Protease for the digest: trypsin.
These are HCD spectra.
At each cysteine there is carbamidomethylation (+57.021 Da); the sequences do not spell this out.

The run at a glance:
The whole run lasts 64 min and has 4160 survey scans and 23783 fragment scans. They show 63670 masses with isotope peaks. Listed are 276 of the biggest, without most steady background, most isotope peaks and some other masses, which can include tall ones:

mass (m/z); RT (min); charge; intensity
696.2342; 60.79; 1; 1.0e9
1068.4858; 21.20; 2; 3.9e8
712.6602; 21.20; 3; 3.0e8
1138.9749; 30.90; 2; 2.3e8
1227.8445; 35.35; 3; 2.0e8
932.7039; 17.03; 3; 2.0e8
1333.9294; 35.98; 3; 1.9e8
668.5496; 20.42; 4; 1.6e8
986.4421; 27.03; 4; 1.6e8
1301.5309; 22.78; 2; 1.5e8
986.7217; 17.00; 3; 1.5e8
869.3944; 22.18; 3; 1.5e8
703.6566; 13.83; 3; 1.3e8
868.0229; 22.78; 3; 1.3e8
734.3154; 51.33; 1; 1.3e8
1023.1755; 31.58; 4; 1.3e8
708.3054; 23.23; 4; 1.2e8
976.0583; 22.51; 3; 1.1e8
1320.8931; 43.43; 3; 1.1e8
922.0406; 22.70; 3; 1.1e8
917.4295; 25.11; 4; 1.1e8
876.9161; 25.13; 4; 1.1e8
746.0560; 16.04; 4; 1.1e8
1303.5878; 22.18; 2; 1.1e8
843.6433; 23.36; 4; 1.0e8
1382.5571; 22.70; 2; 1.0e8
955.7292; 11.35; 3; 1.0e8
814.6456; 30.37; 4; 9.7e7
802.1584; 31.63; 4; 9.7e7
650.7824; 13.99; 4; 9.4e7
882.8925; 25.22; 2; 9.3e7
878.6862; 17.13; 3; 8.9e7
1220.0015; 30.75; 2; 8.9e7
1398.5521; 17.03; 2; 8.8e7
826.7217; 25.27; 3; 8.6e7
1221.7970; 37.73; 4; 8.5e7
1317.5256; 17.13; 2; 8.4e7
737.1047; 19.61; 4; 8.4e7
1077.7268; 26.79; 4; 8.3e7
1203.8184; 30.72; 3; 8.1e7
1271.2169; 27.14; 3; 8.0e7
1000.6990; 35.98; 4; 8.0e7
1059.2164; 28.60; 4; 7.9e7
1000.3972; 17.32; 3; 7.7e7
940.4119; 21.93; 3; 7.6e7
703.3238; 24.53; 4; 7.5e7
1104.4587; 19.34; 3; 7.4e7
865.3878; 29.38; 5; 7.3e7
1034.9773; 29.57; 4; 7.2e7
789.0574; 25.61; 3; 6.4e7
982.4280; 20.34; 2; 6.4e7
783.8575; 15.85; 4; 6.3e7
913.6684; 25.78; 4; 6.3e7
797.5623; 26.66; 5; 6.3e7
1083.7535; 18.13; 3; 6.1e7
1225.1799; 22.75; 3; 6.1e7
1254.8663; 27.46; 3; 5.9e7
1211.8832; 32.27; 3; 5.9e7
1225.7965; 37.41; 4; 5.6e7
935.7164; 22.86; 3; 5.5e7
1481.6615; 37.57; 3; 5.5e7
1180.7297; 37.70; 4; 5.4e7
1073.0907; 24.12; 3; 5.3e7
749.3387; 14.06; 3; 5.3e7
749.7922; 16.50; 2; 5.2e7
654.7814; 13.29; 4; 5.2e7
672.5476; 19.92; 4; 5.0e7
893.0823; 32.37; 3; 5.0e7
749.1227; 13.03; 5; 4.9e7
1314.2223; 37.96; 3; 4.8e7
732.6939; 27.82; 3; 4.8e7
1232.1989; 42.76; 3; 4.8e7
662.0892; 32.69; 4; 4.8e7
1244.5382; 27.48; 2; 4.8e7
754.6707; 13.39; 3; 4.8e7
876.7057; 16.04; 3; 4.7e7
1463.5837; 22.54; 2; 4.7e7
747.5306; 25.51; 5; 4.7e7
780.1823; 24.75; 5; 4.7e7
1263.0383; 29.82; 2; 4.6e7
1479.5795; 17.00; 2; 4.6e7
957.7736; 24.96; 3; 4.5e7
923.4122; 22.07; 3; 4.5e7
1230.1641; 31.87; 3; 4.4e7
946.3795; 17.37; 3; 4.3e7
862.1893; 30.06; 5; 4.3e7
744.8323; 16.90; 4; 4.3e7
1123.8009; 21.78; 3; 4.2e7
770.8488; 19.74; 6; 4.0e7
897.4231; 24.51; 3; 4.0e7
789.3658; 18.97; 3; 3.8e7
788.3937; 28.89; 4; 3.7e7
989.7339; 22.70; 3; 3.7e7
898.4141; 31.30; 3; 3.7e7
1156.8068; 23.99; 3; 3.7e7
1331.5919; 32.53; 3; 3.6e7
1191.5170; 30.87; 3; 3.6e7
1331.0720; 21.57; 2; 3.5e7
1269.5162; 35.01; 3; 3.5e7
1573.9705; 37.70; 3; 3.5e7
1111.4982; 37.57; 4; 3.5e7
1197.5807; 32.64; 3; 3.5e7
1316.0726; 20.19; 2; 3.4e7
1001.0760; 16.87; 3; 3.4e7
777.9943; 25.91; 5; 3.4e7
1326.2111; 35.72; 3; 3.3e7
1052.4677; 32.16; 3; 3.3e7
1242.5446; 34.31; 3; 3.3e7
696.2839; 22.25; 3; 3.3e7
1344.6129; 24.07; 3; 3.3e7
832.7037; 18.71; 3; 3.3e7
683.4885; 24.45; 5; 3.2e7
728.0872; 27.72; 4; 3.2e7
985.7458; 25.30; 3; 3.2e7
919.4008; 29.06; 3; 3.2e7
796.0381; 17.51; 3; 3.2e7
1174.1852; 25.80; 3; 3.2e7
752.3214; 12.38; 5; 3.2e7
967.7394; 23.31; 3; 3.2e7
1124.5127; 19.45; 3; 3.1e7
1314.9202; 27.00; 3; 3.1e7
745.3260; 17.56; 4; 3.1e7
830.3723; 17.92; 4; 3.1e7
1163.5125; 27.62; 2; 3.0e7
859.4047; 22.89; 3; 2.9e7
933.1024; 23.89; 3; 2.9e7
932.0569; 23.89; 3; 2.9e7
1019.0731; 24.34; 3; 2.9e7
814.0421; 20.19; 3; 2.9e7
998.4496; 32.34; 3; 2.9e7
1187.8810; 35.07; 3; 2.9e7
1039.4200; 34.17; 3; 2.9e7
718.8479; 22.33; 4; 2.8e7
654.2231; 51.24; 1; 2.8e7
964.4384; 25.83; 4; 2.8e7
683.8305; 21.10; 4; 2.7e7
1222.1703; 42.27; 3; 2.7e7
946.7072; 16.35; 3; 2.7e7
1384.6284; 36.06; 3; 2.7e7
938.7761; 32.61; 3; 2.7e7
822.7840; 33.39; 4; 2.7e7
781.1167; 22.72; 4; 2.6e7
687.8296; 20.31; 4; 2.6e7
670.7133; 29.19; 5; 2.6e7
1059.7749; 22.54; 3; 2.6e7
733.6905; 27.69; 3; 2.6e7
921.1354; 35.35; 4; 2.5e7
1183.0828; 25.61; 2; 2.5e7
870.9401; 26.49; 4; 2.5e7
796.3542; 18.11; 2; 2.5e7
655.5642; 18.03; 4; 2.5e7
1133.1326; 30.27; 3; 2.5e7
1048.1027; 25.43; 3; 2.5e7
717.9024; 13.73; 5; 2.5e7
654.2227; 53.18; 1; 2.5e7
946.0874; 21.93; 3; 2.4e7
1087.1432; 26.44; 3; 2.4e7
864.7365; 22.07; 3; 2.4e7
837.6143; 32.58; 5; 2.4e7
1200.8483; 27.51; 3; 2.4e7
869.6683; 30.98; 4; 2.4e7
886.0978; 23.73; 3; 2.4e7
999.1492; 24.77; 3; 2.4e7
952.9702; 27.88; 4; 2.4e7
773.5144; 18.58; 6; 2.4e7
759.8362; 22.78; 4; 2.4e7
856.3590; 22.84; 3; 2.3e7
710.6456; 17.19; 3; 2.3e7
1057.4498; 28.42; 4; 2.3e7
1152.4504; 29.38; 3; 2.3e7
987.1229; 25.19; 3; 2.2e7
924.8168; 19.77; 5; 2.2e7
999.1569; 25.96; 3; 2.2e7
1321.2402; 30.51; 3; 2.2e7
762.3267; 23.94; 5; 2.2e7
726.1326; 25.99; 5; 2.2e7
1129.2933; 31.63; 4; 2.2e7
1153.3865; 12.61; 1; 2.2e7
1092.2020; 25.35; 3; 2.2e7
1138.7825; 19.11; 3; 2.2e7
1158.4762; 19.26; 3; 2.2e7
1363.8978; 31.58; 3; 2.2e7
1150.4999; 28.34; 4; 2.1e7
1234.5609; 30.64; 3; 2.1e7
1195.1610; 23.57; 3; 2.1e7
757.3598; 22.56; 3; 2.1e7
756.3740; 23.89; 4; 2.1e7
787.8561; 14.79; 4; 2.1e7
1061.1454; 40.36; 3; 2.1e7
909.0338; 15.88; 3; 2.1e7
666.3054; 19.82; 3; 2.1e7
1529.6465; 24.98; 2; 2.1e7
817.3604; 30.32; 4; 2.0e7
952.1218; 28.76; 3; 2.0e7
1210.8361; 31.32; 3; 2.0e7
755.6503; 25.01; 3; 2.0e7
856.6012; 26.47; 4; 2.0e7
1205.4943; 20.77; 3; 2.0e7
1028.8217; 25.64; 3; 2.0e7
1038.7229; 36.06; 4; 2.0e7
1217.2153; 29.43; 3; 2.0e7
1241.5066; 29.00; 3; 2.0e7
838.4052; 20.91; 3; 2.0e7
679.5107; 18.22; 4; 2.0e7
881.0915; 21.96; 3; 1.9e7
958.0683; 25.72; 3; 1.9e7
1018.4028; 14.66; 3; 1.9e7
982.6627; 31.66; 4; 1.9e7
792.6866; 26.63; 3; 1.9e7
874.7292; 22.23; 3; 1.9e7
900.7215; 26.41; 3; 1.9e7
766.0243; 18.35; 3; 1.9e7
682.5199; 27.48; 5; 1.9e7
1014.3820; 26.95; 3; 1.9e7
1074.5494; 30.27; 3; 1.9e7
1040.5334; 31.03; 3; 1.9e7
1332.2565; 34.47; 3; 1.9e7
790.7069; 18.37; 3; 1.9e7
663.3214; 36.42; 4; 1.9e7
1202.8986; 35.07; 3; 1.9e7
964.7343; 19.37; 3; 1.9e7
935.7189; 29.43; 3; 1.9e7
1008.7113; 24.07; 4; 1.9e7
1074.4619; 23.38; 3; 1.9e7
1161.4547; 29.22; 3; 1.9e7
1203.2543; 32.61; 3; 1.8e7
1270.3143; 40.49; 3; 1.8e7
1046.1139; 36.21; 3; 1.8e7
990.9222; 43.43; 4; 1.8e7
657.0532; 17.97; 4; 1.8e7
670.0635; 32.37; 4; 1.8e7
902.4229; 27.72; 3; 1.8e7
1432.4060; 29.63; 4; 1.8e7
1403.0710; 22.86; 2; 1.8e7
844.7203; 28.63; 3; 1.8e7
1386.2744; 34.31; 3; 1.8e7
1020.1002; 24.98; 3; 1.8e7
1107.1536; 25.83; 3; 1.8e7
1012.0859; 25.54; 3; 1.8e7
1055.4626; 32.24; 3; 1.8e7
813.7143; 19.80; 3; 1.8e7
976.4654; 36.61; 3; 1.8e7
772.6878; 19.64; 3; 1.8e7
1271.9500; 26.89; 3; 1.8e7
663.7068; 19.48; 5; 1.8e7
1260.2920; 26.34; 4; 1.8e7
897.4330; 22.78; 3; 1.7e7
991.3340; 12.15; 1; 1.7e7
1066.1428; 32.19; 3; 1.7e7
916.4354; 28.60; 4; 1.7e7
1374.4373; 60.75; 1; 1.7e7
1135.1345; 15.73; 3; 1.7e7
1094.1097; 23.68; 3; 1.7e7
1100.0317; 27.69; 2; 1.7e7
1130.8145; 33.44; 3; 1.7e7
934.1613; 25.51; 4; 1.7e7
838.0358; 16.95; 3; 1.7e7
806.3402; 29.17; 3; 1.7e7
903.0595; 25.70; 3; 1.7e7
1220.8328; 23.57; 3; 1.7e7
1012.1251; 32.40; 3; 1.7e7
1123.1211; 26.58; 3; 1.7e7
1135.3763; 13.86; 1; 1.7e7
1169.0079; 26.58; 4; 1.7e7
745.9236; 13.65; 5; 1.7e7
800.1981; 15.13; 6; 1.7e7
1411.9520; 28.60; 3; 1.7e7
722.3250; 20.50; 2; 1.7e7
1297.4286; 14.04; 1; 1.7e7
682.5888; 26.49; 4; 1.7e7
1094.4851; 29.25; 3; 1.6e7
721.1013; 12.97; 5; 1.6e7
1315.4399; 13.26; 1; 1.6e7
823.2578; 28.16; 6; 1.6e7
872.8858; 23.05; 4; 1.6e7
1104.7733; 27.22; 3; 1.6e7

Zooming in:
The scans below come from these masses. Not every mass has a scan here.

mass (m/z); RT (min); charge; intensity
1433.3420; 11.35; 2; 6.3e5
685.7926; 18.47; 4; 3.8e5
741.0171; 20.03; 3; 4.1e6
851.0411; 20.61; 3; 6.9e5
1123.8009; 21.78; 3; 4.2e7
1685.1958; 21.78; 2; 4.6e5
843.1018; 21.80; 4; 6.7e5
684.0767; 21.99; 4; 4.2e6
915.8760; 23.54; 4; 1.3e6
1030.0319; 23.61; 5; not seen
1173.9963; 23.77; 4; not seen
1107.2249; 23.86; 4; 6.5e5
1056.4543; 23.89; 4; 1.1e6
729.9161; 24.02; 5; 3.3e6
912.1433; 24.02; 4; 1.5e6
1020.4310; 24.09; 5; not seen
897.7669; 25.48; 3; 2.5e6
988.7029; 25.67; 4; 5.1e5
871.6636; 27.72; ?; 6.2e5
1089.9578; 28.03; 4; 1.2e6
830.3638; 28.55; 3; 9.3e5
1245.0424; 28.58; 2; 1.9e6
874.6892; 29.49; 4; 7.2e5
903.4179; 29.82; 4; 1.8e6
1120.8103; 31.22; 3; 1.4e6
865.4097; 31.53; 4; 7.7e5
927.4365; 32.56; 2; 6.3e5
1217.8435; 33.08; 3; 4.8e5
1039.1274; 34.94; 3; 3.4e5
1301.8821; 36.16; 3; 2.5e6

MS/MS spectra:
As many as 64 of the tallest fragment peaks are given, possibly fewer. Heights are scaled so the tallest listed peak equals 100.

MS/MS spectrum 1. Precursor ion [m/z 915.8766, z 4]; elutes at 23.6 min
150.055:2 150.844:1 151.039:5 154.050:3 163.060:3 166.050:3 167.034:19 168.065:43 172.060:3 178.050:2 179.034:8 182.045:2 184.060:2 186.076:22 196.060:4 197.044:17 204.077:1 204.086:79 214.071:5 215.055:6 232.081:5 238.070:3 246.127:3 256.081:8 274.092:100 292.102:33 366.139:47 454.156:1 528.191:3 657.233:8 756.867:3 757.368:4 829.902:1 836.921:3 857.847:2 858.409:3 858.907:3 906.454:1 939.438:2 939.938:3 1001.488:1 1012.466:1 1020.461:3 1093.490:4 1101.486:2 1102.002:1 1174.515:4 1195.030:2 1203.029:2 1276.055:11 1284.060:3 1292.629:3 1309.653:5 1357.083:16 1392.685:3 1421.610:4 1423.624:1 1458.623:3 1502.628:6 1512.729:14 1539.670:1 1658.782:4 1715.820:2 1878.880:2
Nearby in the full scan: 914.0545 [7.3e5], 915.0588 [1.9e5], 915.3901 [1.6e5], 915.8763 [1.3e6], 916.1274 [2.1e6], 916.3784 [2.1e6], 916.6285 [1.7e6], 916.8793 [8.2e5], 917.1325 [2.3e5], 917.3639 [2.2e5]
Assignment: unidentified

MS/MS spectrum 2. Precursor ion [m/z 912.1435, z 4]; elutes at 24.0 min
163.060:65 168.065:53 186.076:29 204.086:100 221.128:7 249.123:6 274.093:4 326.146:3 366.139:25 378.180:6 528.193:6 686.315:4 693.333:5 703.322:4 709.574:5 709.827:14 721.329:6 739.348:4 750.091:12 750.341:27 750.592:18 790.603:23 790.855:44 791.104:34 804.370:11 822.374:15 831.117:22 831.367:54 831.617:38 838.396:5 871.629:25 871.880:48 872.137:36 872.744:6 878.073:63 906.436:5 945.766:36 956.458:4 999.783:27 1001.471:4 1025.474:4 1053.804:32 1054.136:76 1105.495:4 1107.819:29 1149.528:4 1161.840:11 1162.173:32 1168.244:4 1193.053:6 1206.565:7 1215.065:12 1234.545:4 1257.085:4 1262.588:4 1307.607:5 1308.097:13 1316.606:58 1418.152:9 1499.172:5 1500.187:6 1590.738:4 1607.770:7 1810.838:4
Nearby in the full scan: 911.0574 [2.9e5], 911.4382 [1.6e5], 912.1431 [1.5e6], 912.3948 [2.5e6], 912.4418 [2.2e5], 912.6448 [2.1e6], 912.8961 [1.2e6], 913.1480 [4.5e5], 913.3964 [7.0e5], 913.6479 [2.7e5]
Assignment: FTFTSHTPGEHQICLHSN(HexNAc2Hex5)STK
Assignment confidence: 90%
Ions assigned: 168.065 (oxonium HexNAc-2H2O); 186.076 (oxonium HexNAc-H2O); 204.086 (oxonium HexNAc); 221.128 (a2); 249.123 (b2); 326.146 (TSH internal); 366.139 (oxonium HexHexNAc); 378.180 (b3-H2O); 528.193 (oxonium Hex2HexNAc); 693.333 (a6); 703.322 (b6-H2O); 709.574 (Y2++++); 709.827 (Y2++++ isotope); 721.329 (b6); 750.091 (Y3++++); 750.341 (Y3++++ isotope); 750.592 (Y3++++ 2nd isotope); 790.603 (Y4++++); 790.855 (Y4++++ isotope); 791.104 (Y4++++ 2nd isotope); 804.370 (y14++); 822.374 (b7); 831.117 (Y5++++); 831.367 (Y5++++ isotope); 831.617 (Y5++++ 2nd isotope); 878.073 (Y1+++); 945.766 (Y2+++); 999.783 (Y3+++); 1053.804 (Y4+++); 1054.136 (Y4+++ isotope); 1105.495 (b10); 1107.819 (Y5+++); 1215.065 (Y0++); 1307.607 (y11-NH3); 1316.606 (Y1++); 1418.152 (Y2++); 1499.172 (Y3++); 1590.738 (y14-NH3); 1607.770 (y14)

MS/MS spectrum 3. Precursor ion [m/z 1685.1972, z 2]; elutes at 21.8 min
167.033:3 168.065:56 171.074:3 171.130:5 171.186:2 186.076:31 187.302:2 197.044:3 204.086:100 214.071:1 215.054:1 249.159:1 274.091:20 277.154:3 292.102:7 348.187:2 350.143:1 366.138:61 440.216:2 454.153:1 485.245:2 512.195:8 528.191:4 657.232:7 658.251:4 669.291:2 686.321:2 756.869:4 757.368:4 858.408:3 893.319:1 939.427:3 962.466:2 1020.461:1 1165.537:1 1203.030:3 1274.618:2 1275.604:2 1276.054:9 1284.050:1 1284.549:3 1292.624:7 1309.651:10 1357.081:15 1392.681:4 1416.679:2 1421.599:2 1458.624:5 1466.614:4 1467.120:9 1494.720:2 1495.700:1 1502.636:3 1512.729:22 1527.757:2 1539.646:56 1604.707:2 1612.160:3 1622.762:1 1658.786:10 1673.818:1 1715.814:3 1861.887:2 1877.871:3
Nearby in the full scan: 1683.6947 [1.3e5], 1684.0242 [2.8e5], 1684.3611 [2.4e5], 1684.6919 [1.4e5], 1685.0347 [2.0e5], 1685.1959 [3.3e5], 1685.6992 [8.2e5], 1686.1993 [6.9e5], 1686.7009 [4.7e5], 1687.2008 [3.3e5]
Assignment: YLYLASN(HexNAc4Hex5Fuc1NeuAc1)HSNK
Assignment confidence: 90%
Ions assigned: 168.065 (oxonium HexNAc-2H2O); 186.076 (oxonium HexNAc-H2O); 204.086 (oxonium HexNAc); 249.159 (a2); 274.091 (oxonium NeuAc-H2O); 277.154 (b2); 292.102 (oxonium NeuAc); 348.187 (y3); 366.138 (oxonium HexHexNAc); 440.216 (b3); 485.245 (y4); 512.195 (oxonium HexHexNAcFuc); 528.191 (oxonium Hex2HexNAc); 657.232 (oxonium HexHexNAcNeuAc); 669.291 (y6-NH3); 686.321 (y6); 756.869 (Y1++); 757.368 (Y1++ isotope); 858.408 (Y2++); 939.427 (Y3++); 962.466 (b8); 1020.461 (Y4++); 1309.651 (Y0); 1512.729 (Y1); 1658.786 (Y1+Fuc); 1715.814 (Y2); 1861.887 (Y2+Fuc); 1877.871 (Y3)

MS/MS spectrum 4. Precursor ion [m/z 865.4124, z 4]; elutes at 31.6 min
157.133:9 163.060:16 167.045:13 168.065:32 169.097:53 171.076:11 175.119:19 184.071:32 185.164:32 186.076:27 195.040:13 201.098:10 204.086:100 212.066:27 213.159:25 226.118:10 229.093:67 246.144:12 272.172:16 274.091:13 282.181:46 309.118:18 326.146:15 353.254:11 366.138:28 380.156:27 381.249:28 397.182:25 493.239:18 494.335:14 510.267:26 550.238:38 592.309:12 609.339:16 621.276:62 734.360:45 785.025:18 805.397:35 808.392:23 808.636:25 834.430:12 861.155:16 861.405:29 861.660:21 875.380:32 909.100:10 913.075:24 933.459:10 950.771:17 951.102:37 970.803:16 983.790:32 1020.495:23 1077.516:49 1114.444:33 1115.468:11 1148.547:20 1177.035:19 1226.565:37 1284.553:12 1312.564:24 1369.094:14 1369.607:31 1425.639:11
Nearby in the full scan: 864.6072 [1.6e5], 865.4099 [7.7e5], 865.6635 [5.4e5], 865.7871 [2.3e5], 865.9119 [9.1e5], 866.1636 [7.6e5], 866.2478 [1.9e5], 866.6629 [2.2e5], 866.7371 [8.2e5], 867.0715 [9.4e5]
Assignment: NNPAIVIIGN(-nh3)NGQIHYDHQNDGASQALASCQR
Assignment confidence: 10%
Lower-ranked matches: NNPAIVIIGNN(-nh3)GQIHYDHQNDGASQALASCQR (prob. 10%); NNPAIVIIGNNGQIHYDHQN(-nh3)DGASQALASCQR (prob. 10%); NNPAIVIIGNNGQ(-nh3)IHYDHQNDGASQALASCQR (prob. 5%); none of these (prob. 65%)
The doubt is over which residue is modified.
Ions assigned (best match): 169.097 (PA internal); 175.119 (y1); 185.164 (IV-CO internal); 201.098 (a2); 212.066 (b2-NH3); 213.159 (IV internal); 229.093 (b2); 282.181 (PAI internal); 309.118 (b3-NH3); 326.146 (b3); 380.156 (b4-NH3); 381.249 (PAIV internal); 397.182 (b4); 493.239 (b5-NH3); 494.335 (PAIVI internal); 510.267 (b5); 550.238 (y4); 592.309 (b6-NH3); 609.339 (b6); 621.276 (y5); 734.360 (y6); 805.397 (y7); 808.392 (y30++++); 808.636 (y30++++ isotope); 861.155 (p-NH3++++); 861.405 (p-NH3++++ isotope); 861.660 (p-NH3++++ 2nd isotope); 875.380 (y24+++); 909.100 (b26+++); 913.075 (y25+++); 933.459 (y8); 950.771 (y26+++); 951.102 (y26+++ isotope); 983.790 (y27+++); 1020.495 (y9); 1077.516 (y30+++); 1148.547 (y11); 1312.564 (y24++); 1425.639 (y26++)

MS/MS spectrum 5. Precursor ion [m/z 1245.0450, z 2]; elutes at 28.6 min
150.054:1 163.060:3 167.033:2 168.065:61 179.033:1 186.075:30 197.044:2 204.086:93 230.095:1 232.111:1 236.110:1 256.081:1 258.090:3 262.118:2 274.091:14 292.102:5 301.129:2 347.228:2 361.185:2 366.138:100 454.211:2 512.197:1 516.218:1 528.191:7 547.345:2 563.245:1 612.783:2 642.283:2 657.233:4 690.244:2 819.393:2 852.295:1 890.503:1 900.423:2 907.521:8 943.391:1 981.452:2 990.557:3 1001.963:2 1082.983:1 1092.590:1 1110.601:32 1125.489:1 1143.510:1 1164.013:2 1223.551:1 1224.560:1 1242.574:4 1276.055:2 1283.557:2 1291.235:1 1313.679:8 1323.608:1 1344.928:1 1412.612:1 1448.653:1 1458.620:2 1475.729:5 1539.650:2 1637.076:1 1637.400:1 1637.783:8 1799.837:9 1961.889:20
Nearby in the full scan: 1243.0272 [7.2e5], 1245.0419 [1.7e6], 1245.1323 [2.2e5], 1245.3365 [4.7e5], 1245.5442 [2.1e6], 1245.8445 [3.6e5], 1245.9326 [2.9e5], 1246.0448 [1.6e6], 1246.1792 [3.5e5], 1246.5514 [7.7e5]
Assignment: FNVSLTVK plus an N-glycan near 1582 Da; its composition is open
Assignment confidence: 90%
Ions assigned: 168.065 (oxonium HexNAc-2H2O); 186.075 (oxonium HexNAc-H2O); 204.086 (oxonium HexNAc); 262.118 (b2); 347.228 (y3); 361.185 (b3); 366.138 (oxonium HexHexNAc); 528.191 (oxonium Hex2HexNAc); 547.345 (y5); 819.393 (Y4++); 900.423 (Y5++); 907.521 (Y0); 1110.601 (Y1); 1313.679 (Y2); 1475.729 (Y3); 1637.783 (Y4); 1799.837 (Y5)

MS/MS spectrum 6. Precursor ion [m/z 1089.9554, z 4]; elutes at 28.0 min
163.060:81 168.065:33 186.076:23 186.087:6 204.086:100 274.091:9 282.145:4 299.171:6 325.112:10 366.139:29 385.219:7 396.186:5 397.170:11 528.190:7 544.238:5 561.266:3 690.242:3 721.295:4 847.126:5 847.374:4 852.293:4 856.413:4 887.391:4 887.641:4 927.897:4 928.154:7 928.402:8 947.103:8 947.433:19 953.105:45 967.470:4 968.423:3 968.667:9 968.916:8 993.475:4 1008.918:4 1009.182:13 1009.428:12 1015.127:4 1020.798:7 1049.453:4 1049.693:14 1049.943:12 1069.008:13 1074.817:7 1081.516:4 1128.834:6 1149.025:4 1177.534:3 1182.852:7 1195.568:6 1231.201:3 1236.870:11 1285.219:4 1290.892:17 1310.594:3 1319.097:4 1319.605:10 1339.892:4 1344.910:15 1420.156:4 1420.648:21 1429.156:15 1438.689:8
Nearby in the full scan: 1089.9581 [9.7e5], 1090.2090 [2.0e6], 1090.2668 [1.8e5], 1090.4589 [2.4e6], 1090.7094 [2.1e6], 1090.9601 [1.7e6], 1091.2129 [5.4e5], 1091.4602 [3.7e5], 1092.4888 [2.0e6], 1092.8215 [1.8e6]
Assignment: QGIDFCPGQNVSGVTTHNLEDHTK carrying about 1703 Da of N-glycan of unsettled composition
Assignment confidence: 90%
Ions assigned: 168.065 (oxonium HexNAc-2H2O); 186.076 (oxonium HexNAc-H2O); 186.087 (b2); 204.086 (oxonium HexNAc); 282.145 (b3-NH3); 299.171 (b3); 366.139 (oxonium HexHexNAc); 385.219 (y3); 396.186 (b4-H2O); 397.170 (b4-NH3); 528.190 (oxonium Hex2HexNAc); 544.238 (b5-NH3); 561.266 (b5); 721.295 (b6); 856.413 (y7); 887.391 (Y5++++); 887.641 (Y5++++ isotope); 953.105 (Y1+++); 967.470 (y18++); 993.475 (y8); 1020.798 (Y2+++); 1074.817 (Y3+++); 1128.834 (Y4+++); 1182.852 (Y5+++); 1195.568 (y10); 1429.156 (Y1++); 1438.689 (y13)

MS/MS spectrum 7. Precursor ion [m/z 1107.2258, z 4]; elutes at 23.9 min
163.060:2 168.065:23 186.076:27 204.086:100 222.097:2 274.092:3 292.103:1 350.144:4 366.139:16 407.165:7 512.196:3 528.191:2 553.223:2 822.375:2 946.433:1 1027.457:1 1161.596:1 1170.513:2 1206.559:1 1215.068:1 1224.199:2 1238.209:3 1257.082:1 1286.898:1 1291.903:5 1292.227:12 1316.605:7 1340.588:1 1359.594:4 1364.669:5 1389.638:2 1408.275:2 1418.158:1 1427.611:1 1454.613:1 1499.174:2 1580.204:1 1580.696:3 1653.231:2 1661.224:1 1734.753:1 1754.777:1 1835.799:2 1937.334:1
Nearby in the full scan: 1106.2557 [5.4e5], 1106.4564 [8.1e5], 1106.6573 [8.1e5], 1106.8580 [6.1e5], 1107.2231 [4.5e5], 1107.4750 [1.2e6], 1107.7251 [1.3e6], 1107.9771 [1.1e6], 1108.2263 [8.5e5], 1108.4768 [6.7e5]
Assignment: no confident match

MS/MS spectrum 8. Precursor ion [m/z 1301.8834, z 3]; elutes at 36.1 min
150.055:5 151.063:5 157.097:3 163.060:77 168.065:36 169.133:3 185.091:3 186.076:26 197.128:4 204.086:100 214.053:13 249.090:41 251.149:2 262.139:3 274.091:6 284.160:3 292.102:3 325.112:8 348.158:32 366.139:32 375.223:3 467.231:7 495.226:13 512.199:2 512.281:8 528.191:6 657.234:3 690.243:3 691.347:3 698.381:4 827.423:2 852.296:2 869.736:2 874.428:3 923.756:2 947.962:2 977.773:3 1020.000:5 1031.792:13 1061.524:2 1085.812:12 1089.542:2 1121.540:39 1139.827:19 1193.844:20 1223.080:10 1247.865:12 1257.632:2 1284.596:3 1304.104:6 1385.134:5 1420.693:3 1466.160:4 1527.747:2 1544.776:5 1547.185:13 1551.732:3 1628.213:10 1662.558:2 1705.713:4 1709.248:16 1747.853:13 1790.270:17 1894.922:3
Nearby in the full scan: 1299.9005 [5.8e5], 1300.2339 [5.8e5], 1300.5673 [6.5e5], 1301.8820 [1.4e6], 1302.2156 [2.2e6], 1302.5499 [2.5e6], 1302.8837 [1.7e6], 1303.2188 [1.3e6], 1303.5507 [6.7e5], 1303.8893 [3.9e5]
Assignment: TM(ox)VFPVMYLNESVHIDK with an N-glycan of about 1865 Da, composition not settled
Assignment confidence: 90%
Ions assigned: 168.065 (oxonium HexNAc-2H2O); 169.133 (PV-CO internal); 185.091 (b2-CH4SO); 186.076 (oxonium HexNAc-H2O); 197.128 (PV internal); 204.086 (oxonium HexNAc); 249.090 (b2); 251.149 (HI internal); 262.139 (y2); 284.160 (b3-CH4SO); 348.158 (b3); 366.139 (oxonium HexHexNAc); 375.223 (y3); 467.231 (a4); 495.226 (b4); 512.281 (y4); 528.191 (oxonium Hex2HexNAc); 691.347 (b6); 698.381 (y6); 827.423 (y7); 869.736 (Y3+++); 923.756 (Y4+++); 977.773 (Y5+++); 1020.000 (Y0++); 1121.540 (Y1++); 1223.080 (Y2++); 1304.104 (Y3++); 1385.134 (Y4++); 1466.160 (Y5++); 1544.776 (y13)

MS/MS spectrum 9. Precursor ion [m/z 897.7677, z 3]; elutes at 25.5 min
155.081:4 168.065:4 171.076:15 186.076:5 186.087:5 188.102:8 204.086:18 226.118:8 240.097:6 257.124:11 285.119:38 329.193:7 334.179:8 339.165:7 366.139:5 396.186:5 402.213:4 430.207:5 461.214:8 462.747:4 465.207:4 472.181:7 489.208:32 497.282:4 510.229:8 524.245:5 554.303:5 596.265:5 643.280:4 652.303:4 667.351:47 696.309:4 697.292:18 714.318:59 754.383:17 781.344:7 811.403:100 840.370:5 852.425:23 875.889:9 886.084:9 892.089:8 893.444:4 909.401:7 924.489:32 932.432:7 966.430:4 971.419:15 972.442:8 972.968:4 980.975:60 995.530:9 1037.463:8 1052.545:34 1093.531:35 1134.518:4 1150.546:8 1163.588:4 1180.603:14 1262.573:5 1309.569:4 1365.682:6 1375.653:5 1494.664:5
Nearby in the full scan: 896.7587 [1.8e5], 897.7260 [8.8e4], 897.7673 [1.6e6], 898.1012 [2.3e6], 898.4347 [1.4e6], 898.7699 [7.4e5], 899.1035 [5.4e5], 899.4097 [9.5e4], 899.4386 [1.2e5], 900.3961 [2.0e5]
Assignment: no reliable match

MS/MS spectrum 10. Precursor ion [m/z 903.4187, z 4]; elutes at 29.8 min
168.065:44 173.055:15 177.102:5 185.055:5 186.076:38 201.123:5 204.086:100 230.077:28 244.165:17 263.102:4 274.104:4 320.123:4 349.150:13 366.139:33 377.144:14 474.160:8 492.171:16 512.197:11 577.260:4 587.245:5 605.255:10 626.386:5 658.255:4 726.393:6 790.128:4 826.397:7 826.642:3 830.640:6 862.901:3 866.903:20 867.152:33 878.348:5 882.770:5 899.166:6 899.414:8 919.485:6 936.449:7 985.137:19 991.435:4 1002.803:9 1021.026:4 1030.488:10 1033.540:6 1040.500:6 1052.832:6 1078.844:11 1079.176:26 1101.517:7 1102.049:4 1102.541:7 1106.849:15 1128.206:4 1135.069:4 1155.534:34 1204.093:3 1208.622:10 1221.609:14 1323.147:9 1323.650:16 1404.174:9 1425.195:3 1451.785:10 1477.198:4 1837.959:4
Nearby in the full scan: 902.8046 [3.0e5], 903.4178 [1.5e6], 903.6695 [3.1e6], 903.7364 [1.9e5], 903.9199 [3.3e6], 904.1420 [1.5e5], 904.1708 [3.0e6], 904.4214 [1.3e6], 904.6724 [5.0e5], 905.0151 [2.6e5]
Assignment: unidentified

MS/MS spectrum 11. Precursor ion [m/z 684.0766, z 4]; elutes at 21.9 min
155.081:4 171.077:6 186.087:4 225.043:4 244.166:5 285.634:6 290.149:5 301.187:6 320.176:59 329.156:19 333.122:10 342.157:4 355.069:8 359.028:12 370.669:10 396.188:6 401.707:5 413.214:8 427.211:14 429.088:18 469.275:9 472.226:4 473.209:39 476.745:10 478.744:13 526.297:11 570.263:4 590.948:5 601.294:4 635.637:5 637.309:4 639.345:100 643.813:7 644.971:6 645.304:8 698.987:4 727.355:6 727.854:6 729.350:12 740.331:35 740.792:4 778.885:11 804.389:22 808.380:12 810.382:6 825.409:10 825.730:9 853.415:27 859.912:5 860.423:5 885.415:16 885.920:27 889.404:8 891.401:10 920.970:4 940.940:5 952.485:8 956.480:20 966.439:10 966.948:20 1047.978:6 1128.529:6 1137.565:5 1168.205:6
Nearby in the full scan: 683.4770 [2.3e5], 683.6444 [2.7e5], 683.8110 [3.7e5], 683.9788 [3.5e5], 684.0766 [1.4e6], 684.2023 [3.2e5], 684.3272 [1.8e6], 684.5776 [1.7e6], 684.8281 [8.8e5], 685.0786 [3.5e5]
Assignment: no peptide assigned

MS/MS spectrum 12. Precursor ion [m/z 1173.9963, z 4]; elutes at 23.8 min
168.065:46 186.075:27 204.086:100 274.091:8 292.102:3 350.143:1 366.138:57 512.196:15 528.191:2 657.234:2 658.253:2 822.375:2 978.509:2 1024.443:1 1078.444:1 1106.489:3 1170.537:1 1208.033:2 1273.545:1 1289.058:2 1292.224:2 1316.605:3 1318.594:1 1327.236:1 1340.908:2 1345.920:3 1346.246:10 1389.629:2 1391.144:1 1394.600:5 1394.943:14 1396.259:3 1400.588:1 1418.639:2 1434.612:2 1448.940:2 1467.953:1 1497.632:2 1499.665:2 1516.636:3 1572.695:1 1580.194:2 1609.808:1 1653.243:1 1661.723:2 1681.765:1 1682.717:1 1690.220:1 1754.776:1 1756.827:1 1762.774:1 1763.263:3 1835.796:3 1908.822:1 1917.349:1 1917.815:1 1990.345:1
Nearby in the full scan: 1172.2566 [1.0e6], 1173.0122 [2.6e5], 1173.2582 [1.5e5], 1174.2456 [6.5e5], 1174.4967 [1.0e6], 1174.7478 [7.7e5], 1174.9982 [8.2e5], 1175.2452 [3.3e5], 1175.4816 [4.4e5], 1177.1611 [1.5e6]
Assignment: no confident match

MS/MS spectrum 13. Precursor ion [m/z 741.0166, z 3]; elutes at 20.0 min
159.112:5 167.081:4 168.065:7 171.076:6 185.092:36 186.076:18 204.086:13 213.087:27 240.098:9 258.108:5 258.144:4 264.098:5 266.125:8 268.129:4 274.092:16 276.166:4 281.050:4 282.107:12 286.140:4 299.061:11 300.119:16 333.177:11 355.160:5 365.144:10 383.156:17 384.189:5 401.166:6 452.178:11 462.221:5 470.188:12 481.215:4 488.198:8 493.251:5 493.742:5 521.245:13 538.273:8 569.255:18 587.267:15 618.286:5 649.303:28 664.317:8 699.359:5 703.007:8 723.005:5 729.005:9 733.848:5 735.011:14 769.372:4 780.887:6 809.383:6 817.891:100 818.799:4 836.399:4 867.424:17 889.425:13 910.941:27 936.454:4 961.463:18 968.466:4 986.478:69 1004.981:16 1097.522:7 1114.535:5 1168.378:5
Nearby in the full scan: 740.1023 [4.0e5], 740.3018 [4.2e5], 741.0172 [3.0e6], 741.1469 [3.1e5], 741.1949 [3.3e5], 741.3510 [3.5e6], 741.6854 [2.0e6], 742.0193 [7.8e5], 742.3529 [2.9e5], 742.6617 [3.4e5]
Assignment: DPSTSVPASGAHQPPQTTEGEK
Assignment confidence: 99%
Ions assigned: 185.092 (a2); 213.087 (b2); 258.144 (y2-H2O); 266.125 (HQ internal); 268.129 (PST-H2O internal); 282.107 (b3-H2O); 286.140 (PST internal); 300.119 (b3); 333.177 (y3); 383.156 (b4-H2O); 384.189 (PASGA internal); 401.166 (b4); 462.221 (y4); 470.188 (b5-H2O); 488.198 (b5); 493.742 (y9++); 521.245 (PASGAH internal); 569.255 (b6-H2O); 587.267 (b6); 618.286 (b13++); 664.317 (y6); 733.848 (y14++); 735.011 (p-H2O+++); 769.372 (y15++); 809.383 (y16-NH3++); 817.891 (y16++); 867.424 (y17++); 889.425 (y8); 910.941 (y18++); 961.463 (y19++); 968.466 (y9-H2O); 986.478 (y9); 1004.981 (y20++); 1114.535 (y10)

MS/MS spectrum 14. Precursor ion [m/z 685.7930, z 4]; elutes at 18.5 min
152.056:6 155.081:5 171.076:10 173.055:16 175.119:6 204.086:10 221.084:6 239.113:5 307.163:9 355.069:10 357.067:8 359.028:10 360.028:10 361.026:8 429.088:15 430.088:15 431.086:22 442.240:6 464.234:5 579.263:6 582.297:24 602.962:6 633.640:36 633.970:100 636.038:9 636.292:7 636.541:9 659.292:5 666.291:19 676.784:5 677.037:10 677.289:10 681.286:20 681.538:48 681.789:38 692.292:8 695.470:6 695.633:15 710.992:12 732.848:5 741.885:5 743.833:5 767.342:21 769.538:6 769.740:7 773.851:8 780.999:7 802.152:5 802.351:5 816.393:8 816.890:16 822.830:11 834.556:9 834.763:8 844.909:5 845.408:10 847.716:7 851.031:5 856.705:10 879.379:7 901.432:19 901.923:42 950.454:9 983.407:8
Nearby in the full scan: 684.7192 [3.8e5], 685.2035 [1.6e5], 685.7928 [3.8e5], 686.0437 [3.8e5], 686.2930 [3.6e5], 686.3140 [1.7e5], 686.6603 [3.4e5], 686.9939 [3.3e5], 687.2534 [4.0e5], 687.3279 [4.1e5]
Assignment: GDGGITHSEEIN(deam)GKDSSCQTSDSTEK
Assignment confidence: 90%
Ions assigned: 173.055 (b2); 464.234 (y4); 579.263 (y5); 666.291 (y6); 681.286 (p-H2O++++); 681.538 (p-NH3++++); 681.789 (p-NH3++++ isotope); 692.292 (b20+++); 767.342 (y7); 780.999 (y21+++); 822.830 (y15++); 856.705 (y24+++); 879.379 (y16++); 983.407 (b10)

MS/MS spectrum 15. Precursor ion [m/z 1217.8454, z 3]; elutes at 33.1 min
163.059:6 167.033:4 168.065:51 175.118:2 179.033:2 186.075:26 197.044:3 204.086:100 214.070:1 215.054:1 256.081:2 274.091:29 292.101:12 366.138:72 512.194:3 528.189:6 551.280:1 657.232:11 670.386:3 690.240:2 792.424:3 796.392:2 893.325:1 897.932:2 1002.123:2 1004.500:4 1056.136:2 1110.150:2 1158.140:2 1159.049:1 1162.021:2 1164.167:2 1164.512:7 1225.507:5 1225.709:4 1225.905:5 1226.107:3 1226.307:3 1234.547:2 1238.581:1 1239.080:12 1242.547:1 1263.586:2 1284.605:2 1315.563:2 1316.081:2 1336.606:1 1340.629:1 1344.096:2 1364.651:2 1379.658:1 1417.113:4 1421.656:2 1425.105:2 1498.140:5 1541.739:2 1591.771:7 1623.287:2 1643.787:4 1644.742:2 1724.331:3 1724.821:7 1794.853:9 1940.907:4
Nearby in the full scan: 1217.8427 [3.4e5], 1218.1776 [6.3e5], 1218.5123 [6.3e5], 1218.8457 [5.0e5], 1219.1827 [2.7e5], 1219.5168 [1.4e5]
Assignment: N(HexNAc4Hex5Fuc1NeuAc1)LTVCPDGALFEQK
Assignment confidence: 90%
Ions assigned: 168.065 (oxonium HexNAc-2H2O); 186.075 (oxonium HexNAc-H2O); 204.086 (oxonium HexNAc); 274.091 (oxonium NeuAc-H2O); 292.101 (oxonium NeuAc); 366.138 (oxonium HexHexNAc); 512.194 (oxonium HexHexNAcFuc); 528.189 (oxonium Hex2HexNAc); 551.280 (y4); 657.232 (oxonium HexHexNAcNeuAc); 792.424 (y7); 796.392 (Y0++); 897.932 (Y1++); 1004.500 (y9); 1242.547 (Y5++); 1263.586 (y11); 1364.651 (y12); 1591.771 (Y0); 1794.853 (Y1); 1940.907 (Y1+Fuc)

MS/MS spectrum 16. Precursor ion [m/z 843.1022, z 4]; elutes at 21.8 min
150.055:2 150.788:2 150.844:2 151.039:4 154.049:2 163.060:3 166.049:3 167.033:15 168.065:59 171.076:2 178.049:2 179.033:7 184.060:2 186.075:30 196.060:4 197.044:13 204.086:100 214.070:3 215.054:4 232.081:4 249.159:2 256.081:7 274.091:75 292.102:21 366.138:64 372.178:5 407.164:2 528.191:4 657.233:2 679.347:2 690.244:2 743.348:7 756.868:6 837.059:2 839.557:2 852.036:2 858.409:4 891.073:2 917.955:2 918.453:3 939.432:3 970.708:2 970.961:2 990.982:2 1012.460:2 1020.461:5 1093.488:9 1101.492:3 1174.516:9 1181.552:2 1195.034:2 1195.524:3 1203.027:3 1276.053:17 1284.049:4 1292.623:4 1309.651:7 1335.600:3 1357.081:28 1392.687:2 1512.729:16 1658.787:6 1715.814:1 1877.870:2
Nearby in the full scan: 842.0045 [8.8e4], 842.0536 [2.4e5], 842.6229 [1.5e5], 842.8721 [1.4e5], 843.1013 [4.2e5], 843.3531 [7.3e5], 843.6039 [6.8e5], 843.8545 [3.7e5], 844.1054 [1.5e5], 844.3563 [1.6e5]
Assignment: no peptide assigned

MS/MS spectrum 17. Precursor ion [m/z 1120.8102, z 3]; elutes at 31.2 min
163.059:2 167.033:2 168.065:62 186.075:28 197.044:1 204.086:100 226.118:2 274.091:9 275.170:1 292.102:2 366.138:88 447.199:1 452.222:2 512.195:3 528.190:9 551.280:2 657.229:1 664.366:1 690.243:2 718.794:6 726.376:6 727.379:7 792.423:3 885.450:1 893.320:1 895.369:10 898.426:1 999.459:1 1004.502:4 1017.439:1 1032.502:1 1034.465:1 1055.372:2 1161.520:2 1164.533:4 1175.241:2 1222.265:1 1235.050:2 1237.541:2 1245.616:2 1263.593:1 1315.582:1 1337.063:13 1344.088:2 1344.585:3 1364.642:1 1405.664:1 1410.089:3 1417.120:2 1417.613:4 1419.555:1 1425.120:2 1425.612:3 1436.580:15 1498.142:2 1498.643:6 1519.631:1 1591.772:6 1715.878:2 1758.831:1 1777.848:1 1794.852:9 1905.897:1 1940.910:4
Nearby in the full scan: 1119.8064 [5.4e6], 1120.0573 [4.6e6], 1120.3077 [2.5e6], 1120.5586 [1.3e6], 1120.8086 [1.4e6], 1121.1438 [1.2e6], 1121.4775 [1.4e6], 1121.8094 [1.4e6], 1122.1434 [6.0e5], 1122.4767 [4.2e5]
Assignment: NLTVCPDGALFEQK, glycosylated (about 1769 Da of glycan, composition uncertain)
Assignment confidence: 90%
Ions assigned: 168.065 (oxonium HexNAc-2H2O); 186.075 (oxonium HexNAc-H2O); 204.086 (oxonium HexNAc); 275.170 (y2); 366.138 (oxonium HexHexNAc); 512.195 (oxonium HexHexNAcFuc); 528.190 (oxonium Hex2HexNAc); 551.280 (y4); 664.366 (y5); 792.423 (y7); 999.459 (Y2++); 1004.502 (y9); 1161.520 (Y4++); 1164.533 (y10); 1263.593 (y11); 1364.642 (y12); 1591.772 (Y0); 1794.852 (Y1); 1940.910 (Y1+Fuc)

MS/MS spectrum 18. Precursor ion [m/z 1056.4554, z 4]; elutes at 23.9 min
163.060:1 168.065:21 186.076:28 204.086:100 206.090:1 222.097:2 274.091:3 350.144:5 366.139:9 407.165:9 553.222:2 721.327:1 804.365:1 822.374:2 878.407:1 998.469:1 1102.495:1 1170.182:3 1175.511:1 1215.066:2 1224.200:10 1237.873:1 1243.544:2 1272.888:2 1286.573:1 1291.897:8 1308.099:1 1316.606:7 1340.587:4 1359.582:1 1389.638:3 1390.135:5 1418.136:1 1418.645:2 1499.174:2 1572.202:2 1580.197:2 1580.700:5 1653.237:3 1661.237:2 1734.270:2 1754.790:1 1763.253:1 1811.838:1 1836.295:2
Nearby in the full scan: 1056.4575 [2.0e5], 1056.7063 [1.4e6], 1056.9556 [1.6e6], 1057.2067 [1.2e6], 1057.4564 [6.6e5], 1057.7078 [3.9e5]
Assignment: unknown

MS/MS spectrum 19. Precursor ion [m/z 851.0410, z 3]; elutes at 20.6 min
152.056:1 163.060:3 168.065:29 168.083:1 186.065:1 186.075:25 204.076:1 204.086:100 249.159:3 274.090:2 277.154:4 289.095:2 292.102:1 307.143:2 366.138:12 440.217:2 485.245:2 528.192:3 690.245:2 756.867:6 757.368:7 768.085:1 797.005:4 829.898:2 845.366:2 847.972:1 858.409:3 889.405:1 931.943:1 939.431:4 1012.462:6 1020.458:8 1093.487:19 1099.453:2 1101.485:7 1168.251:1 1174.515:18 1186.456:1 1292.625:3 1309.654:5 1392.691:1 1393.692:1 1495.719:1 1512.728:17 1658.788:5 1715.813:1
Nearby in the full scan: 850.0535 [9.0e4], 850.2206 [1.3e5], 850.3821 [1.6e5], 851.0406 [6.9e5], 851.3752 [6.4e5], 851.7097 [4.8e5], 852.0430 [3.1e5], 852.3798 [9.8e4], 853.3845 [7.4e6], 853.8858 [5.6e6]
Assignment: YLYLASNHSNK with an N-glycan of about 1241 Da, composition not settled
Assignment confidence: 90%
Ions assigned: 168.065 (oxonium HexNAc-2H2O); 186.075 (oxonium HexNAc-H2O); 204.086 (oxonium HexNAc); 249.159 (a2); 277.154 (b2); 366.138 (oxonium HexHexNAc); 440.217 (b3); 485.245 (y4); 528.192 (oxonium Hex2HexNAc); 756.867 (Y1++); 757.368 (y7); 829.898 (Y1+Fuc++); 858.409 (Y2++); 939.431 (Y3++); 1020.458 (Y4++); 1101.485 (Y5++); 1309.654 (Y0); 1512.728 (Y1); 1658.788 (Y1+Fuc); 1715.813 (Y2)

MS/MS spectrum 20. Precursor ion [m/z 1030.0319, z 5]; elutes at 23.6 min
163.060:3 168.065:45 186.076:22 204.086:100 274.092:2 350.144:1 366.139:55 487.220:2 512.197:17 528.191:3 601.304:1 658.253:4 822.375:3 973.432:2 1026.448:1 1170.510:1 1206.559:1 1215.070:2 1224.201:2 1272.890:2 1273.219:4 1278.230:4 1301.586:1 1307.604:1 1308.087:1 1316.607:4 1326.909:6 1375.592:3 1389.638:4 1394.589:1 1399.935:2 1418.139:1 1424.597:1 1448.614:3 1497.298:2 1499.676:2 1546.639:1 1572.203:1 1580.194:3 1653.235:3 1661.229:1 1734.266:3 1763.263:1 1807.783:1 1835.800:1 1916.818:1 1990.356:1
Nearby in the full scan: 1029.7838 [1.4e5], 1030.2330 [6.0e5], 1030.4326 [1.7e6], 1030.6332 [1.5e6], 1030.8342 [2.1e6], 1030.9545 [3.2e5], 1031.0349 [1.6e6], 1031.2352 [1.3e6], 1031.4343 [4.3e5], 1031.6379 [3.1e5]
Assignment: no reliable match

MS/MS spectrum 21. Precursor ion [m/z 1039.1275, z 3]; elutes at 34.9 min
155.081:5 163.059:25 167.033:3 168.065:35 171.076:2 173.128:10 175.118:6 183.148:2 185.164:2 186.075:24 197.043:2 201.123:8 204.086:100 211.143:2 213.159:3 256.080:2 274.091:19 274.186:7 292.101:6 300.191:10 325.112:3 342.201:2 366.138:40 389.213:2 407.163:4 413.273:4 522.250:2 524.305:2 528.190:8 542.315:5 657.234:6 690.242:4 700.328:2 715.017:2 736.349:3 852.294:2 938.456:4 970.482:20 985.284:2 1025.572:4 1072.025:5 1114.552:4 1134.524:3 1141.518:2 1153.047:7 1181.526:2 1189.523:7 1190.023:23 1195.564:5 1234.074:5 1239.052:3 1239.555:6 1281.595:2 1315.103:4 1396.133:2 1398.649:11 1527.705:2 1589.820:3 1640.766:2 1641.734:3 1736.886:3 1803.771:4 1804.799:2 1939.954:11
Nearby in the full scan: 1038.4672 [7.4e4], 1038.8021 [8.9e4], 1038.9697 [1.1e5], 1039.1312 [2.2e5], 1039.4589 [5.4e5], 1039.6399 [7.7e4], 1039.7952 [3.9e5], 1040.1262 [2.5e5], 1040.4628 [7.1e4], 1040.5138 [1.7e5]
Assignment: SIVLEPIYWNSSNSK with an N-glycan of about 1378 Da, composition not settled
Assignment confidence: 90%
Ions assigned: 168.065 (oxonium HexNAc-2H2O); 173.128 (a2); 183.148 (PI-CO internal); 185.164 (IV-CO internal); 186.075 (oxonium HexNAc-H2O); 201.123 (b2); 204.086 (oxonium HexNAc); 211.143 (PI internal); 213.159 (IV internal); 300.191 (b3); 342.201 (VLE internal); 366.138 (oxonium HexHexNAc); 413.273 (b4); 522.250 (y5); 524.305 (b5-H2O); 528.190 (oxonium Hex2HexNAc); 542.315 (b5); 715.017 (Y2+++); 970.482 (Y1++); 1072.025 (Y2++); 1153.047 (Y3++); 1195.564 (y10); 1234.074 (Y4++); 1315.103 (Y5++); 1736.886 (Y0); 1939.954 (Y1)

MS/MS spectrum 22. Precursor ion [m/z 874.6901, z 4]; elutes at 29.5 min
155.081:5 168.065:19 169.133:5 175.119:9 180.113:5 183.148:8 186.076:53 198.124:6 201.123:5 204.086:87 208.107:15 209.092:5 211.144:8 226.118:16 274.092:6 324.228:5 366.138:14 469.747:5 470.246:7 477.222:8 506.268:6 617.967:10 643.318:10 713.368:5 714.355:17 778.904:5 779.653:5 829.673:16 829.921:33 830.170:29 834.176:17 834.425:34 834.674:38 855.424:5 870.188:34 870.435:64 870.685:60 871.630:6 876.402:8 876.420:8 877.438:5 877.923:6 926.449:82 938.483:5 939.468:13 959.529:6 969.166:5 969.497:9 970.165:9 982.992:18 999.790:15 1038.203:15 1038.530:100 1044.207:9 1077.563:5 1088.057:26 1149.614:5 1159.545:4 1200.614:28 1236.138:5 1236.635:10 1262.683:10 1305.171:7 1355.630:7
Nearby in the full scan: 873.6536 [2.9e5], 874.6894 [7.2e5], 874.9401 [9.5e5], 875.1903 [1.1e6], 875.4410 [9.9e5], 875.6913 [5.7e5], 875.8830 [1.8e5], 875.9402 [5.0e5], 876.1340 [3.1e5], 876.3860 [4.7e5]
Assignment: unassigned

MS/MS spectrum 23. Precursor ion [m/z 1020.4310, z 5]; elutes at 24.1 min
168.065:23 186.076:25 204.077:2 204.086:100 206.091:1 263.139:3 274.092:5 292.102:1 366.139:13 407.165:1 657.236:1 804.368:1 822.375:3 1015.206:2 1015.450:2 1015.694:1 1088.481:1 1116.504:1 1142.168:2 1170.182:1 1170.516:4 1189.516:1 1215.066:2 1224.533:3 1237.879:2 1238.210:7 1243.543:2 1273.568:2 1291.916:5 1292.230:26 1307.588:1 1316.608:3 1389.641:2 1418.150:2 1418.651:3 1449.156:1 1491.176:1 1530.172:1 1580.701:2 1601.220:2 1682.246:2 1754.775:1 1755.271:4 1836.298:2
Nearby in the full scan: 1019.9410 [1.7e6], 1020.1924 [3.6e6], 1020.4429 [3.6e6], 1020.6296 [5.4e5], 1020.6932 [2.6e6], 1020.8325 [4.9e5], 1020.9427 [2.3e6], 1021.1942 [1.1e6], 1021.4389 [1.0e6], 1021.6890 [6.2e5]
Assignment: none found

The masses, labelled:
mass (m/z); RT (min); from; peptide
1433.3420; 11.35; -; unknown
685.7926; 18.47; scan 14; GDGGITHSEEIN(deam)GKDSSCQTSDSTEK
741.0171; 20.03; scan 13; DPSTSVPASGAHQPPQTTEGEK
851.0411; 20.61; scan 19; YLYLASNHSNK plus an N-glycan near 1241 Da; its composition is open
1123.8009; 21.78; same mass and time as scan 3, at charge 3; YLYLASN(HexNAc4Hex5Fuc1NeuAc1)HSNK
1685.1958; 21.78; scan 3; YLYLASN(HexNAc4Hex5Fuc1NeuAc1)HSNK
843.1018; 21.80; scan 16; unknown
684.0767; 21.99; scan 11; unknown
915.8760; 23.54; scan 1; unknown
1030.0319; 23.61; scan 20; unknown
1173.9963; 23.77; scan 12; unknown
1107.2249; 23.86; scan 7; unknown
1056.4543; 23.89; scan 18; unknown
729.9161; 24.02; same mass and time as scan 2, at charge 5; FTFTSHTPGEHQICLHSN(HexNAc2Hex5)STK
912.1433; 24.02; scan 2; FTFTSHTPGEHQICLHSN(HexNAc2Hex5)STK
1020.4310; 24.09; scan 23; unknown
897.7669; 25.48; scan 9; unknown
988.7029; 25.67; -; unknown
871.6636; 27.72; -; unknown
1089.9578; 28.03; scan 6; QGIDFCPGQNVSGVTTHNLEDHTK carrying about 1703 Da of N-glycan of unsettled composition
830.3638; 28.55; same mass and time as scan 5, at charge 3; FNVSLTVK plus an N-glycan near 1582 Da; its composition is open
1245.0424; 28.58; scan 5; FNVSLTVK carrying about 1582 Da of N-glycan of unsettled composition
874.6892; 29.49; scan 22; unknown
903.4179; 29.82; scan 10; unknown
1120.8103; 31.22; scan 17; NLTVCPDGALFEQK with an N-glycan of about 1769 Da, composition not settled
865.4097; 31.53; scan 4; NNPAIVIIGN(-nh3)NGQIHYDHQNDGASQALASCQR (only a guess)
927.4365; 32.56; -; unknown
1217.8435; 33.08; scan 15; N(HexNAc4Hex5Fuc1NeuAc1)LTVCPDGALFEQK
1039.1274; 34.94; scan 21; SIVLEPIYWNSSNSK plus an N-glycan near 1378 Da; its composition is open
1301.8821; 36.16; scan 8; TM(ox)VFPVMYLNESVHIDK with an N-glycan of about 1865 Da, composition not settled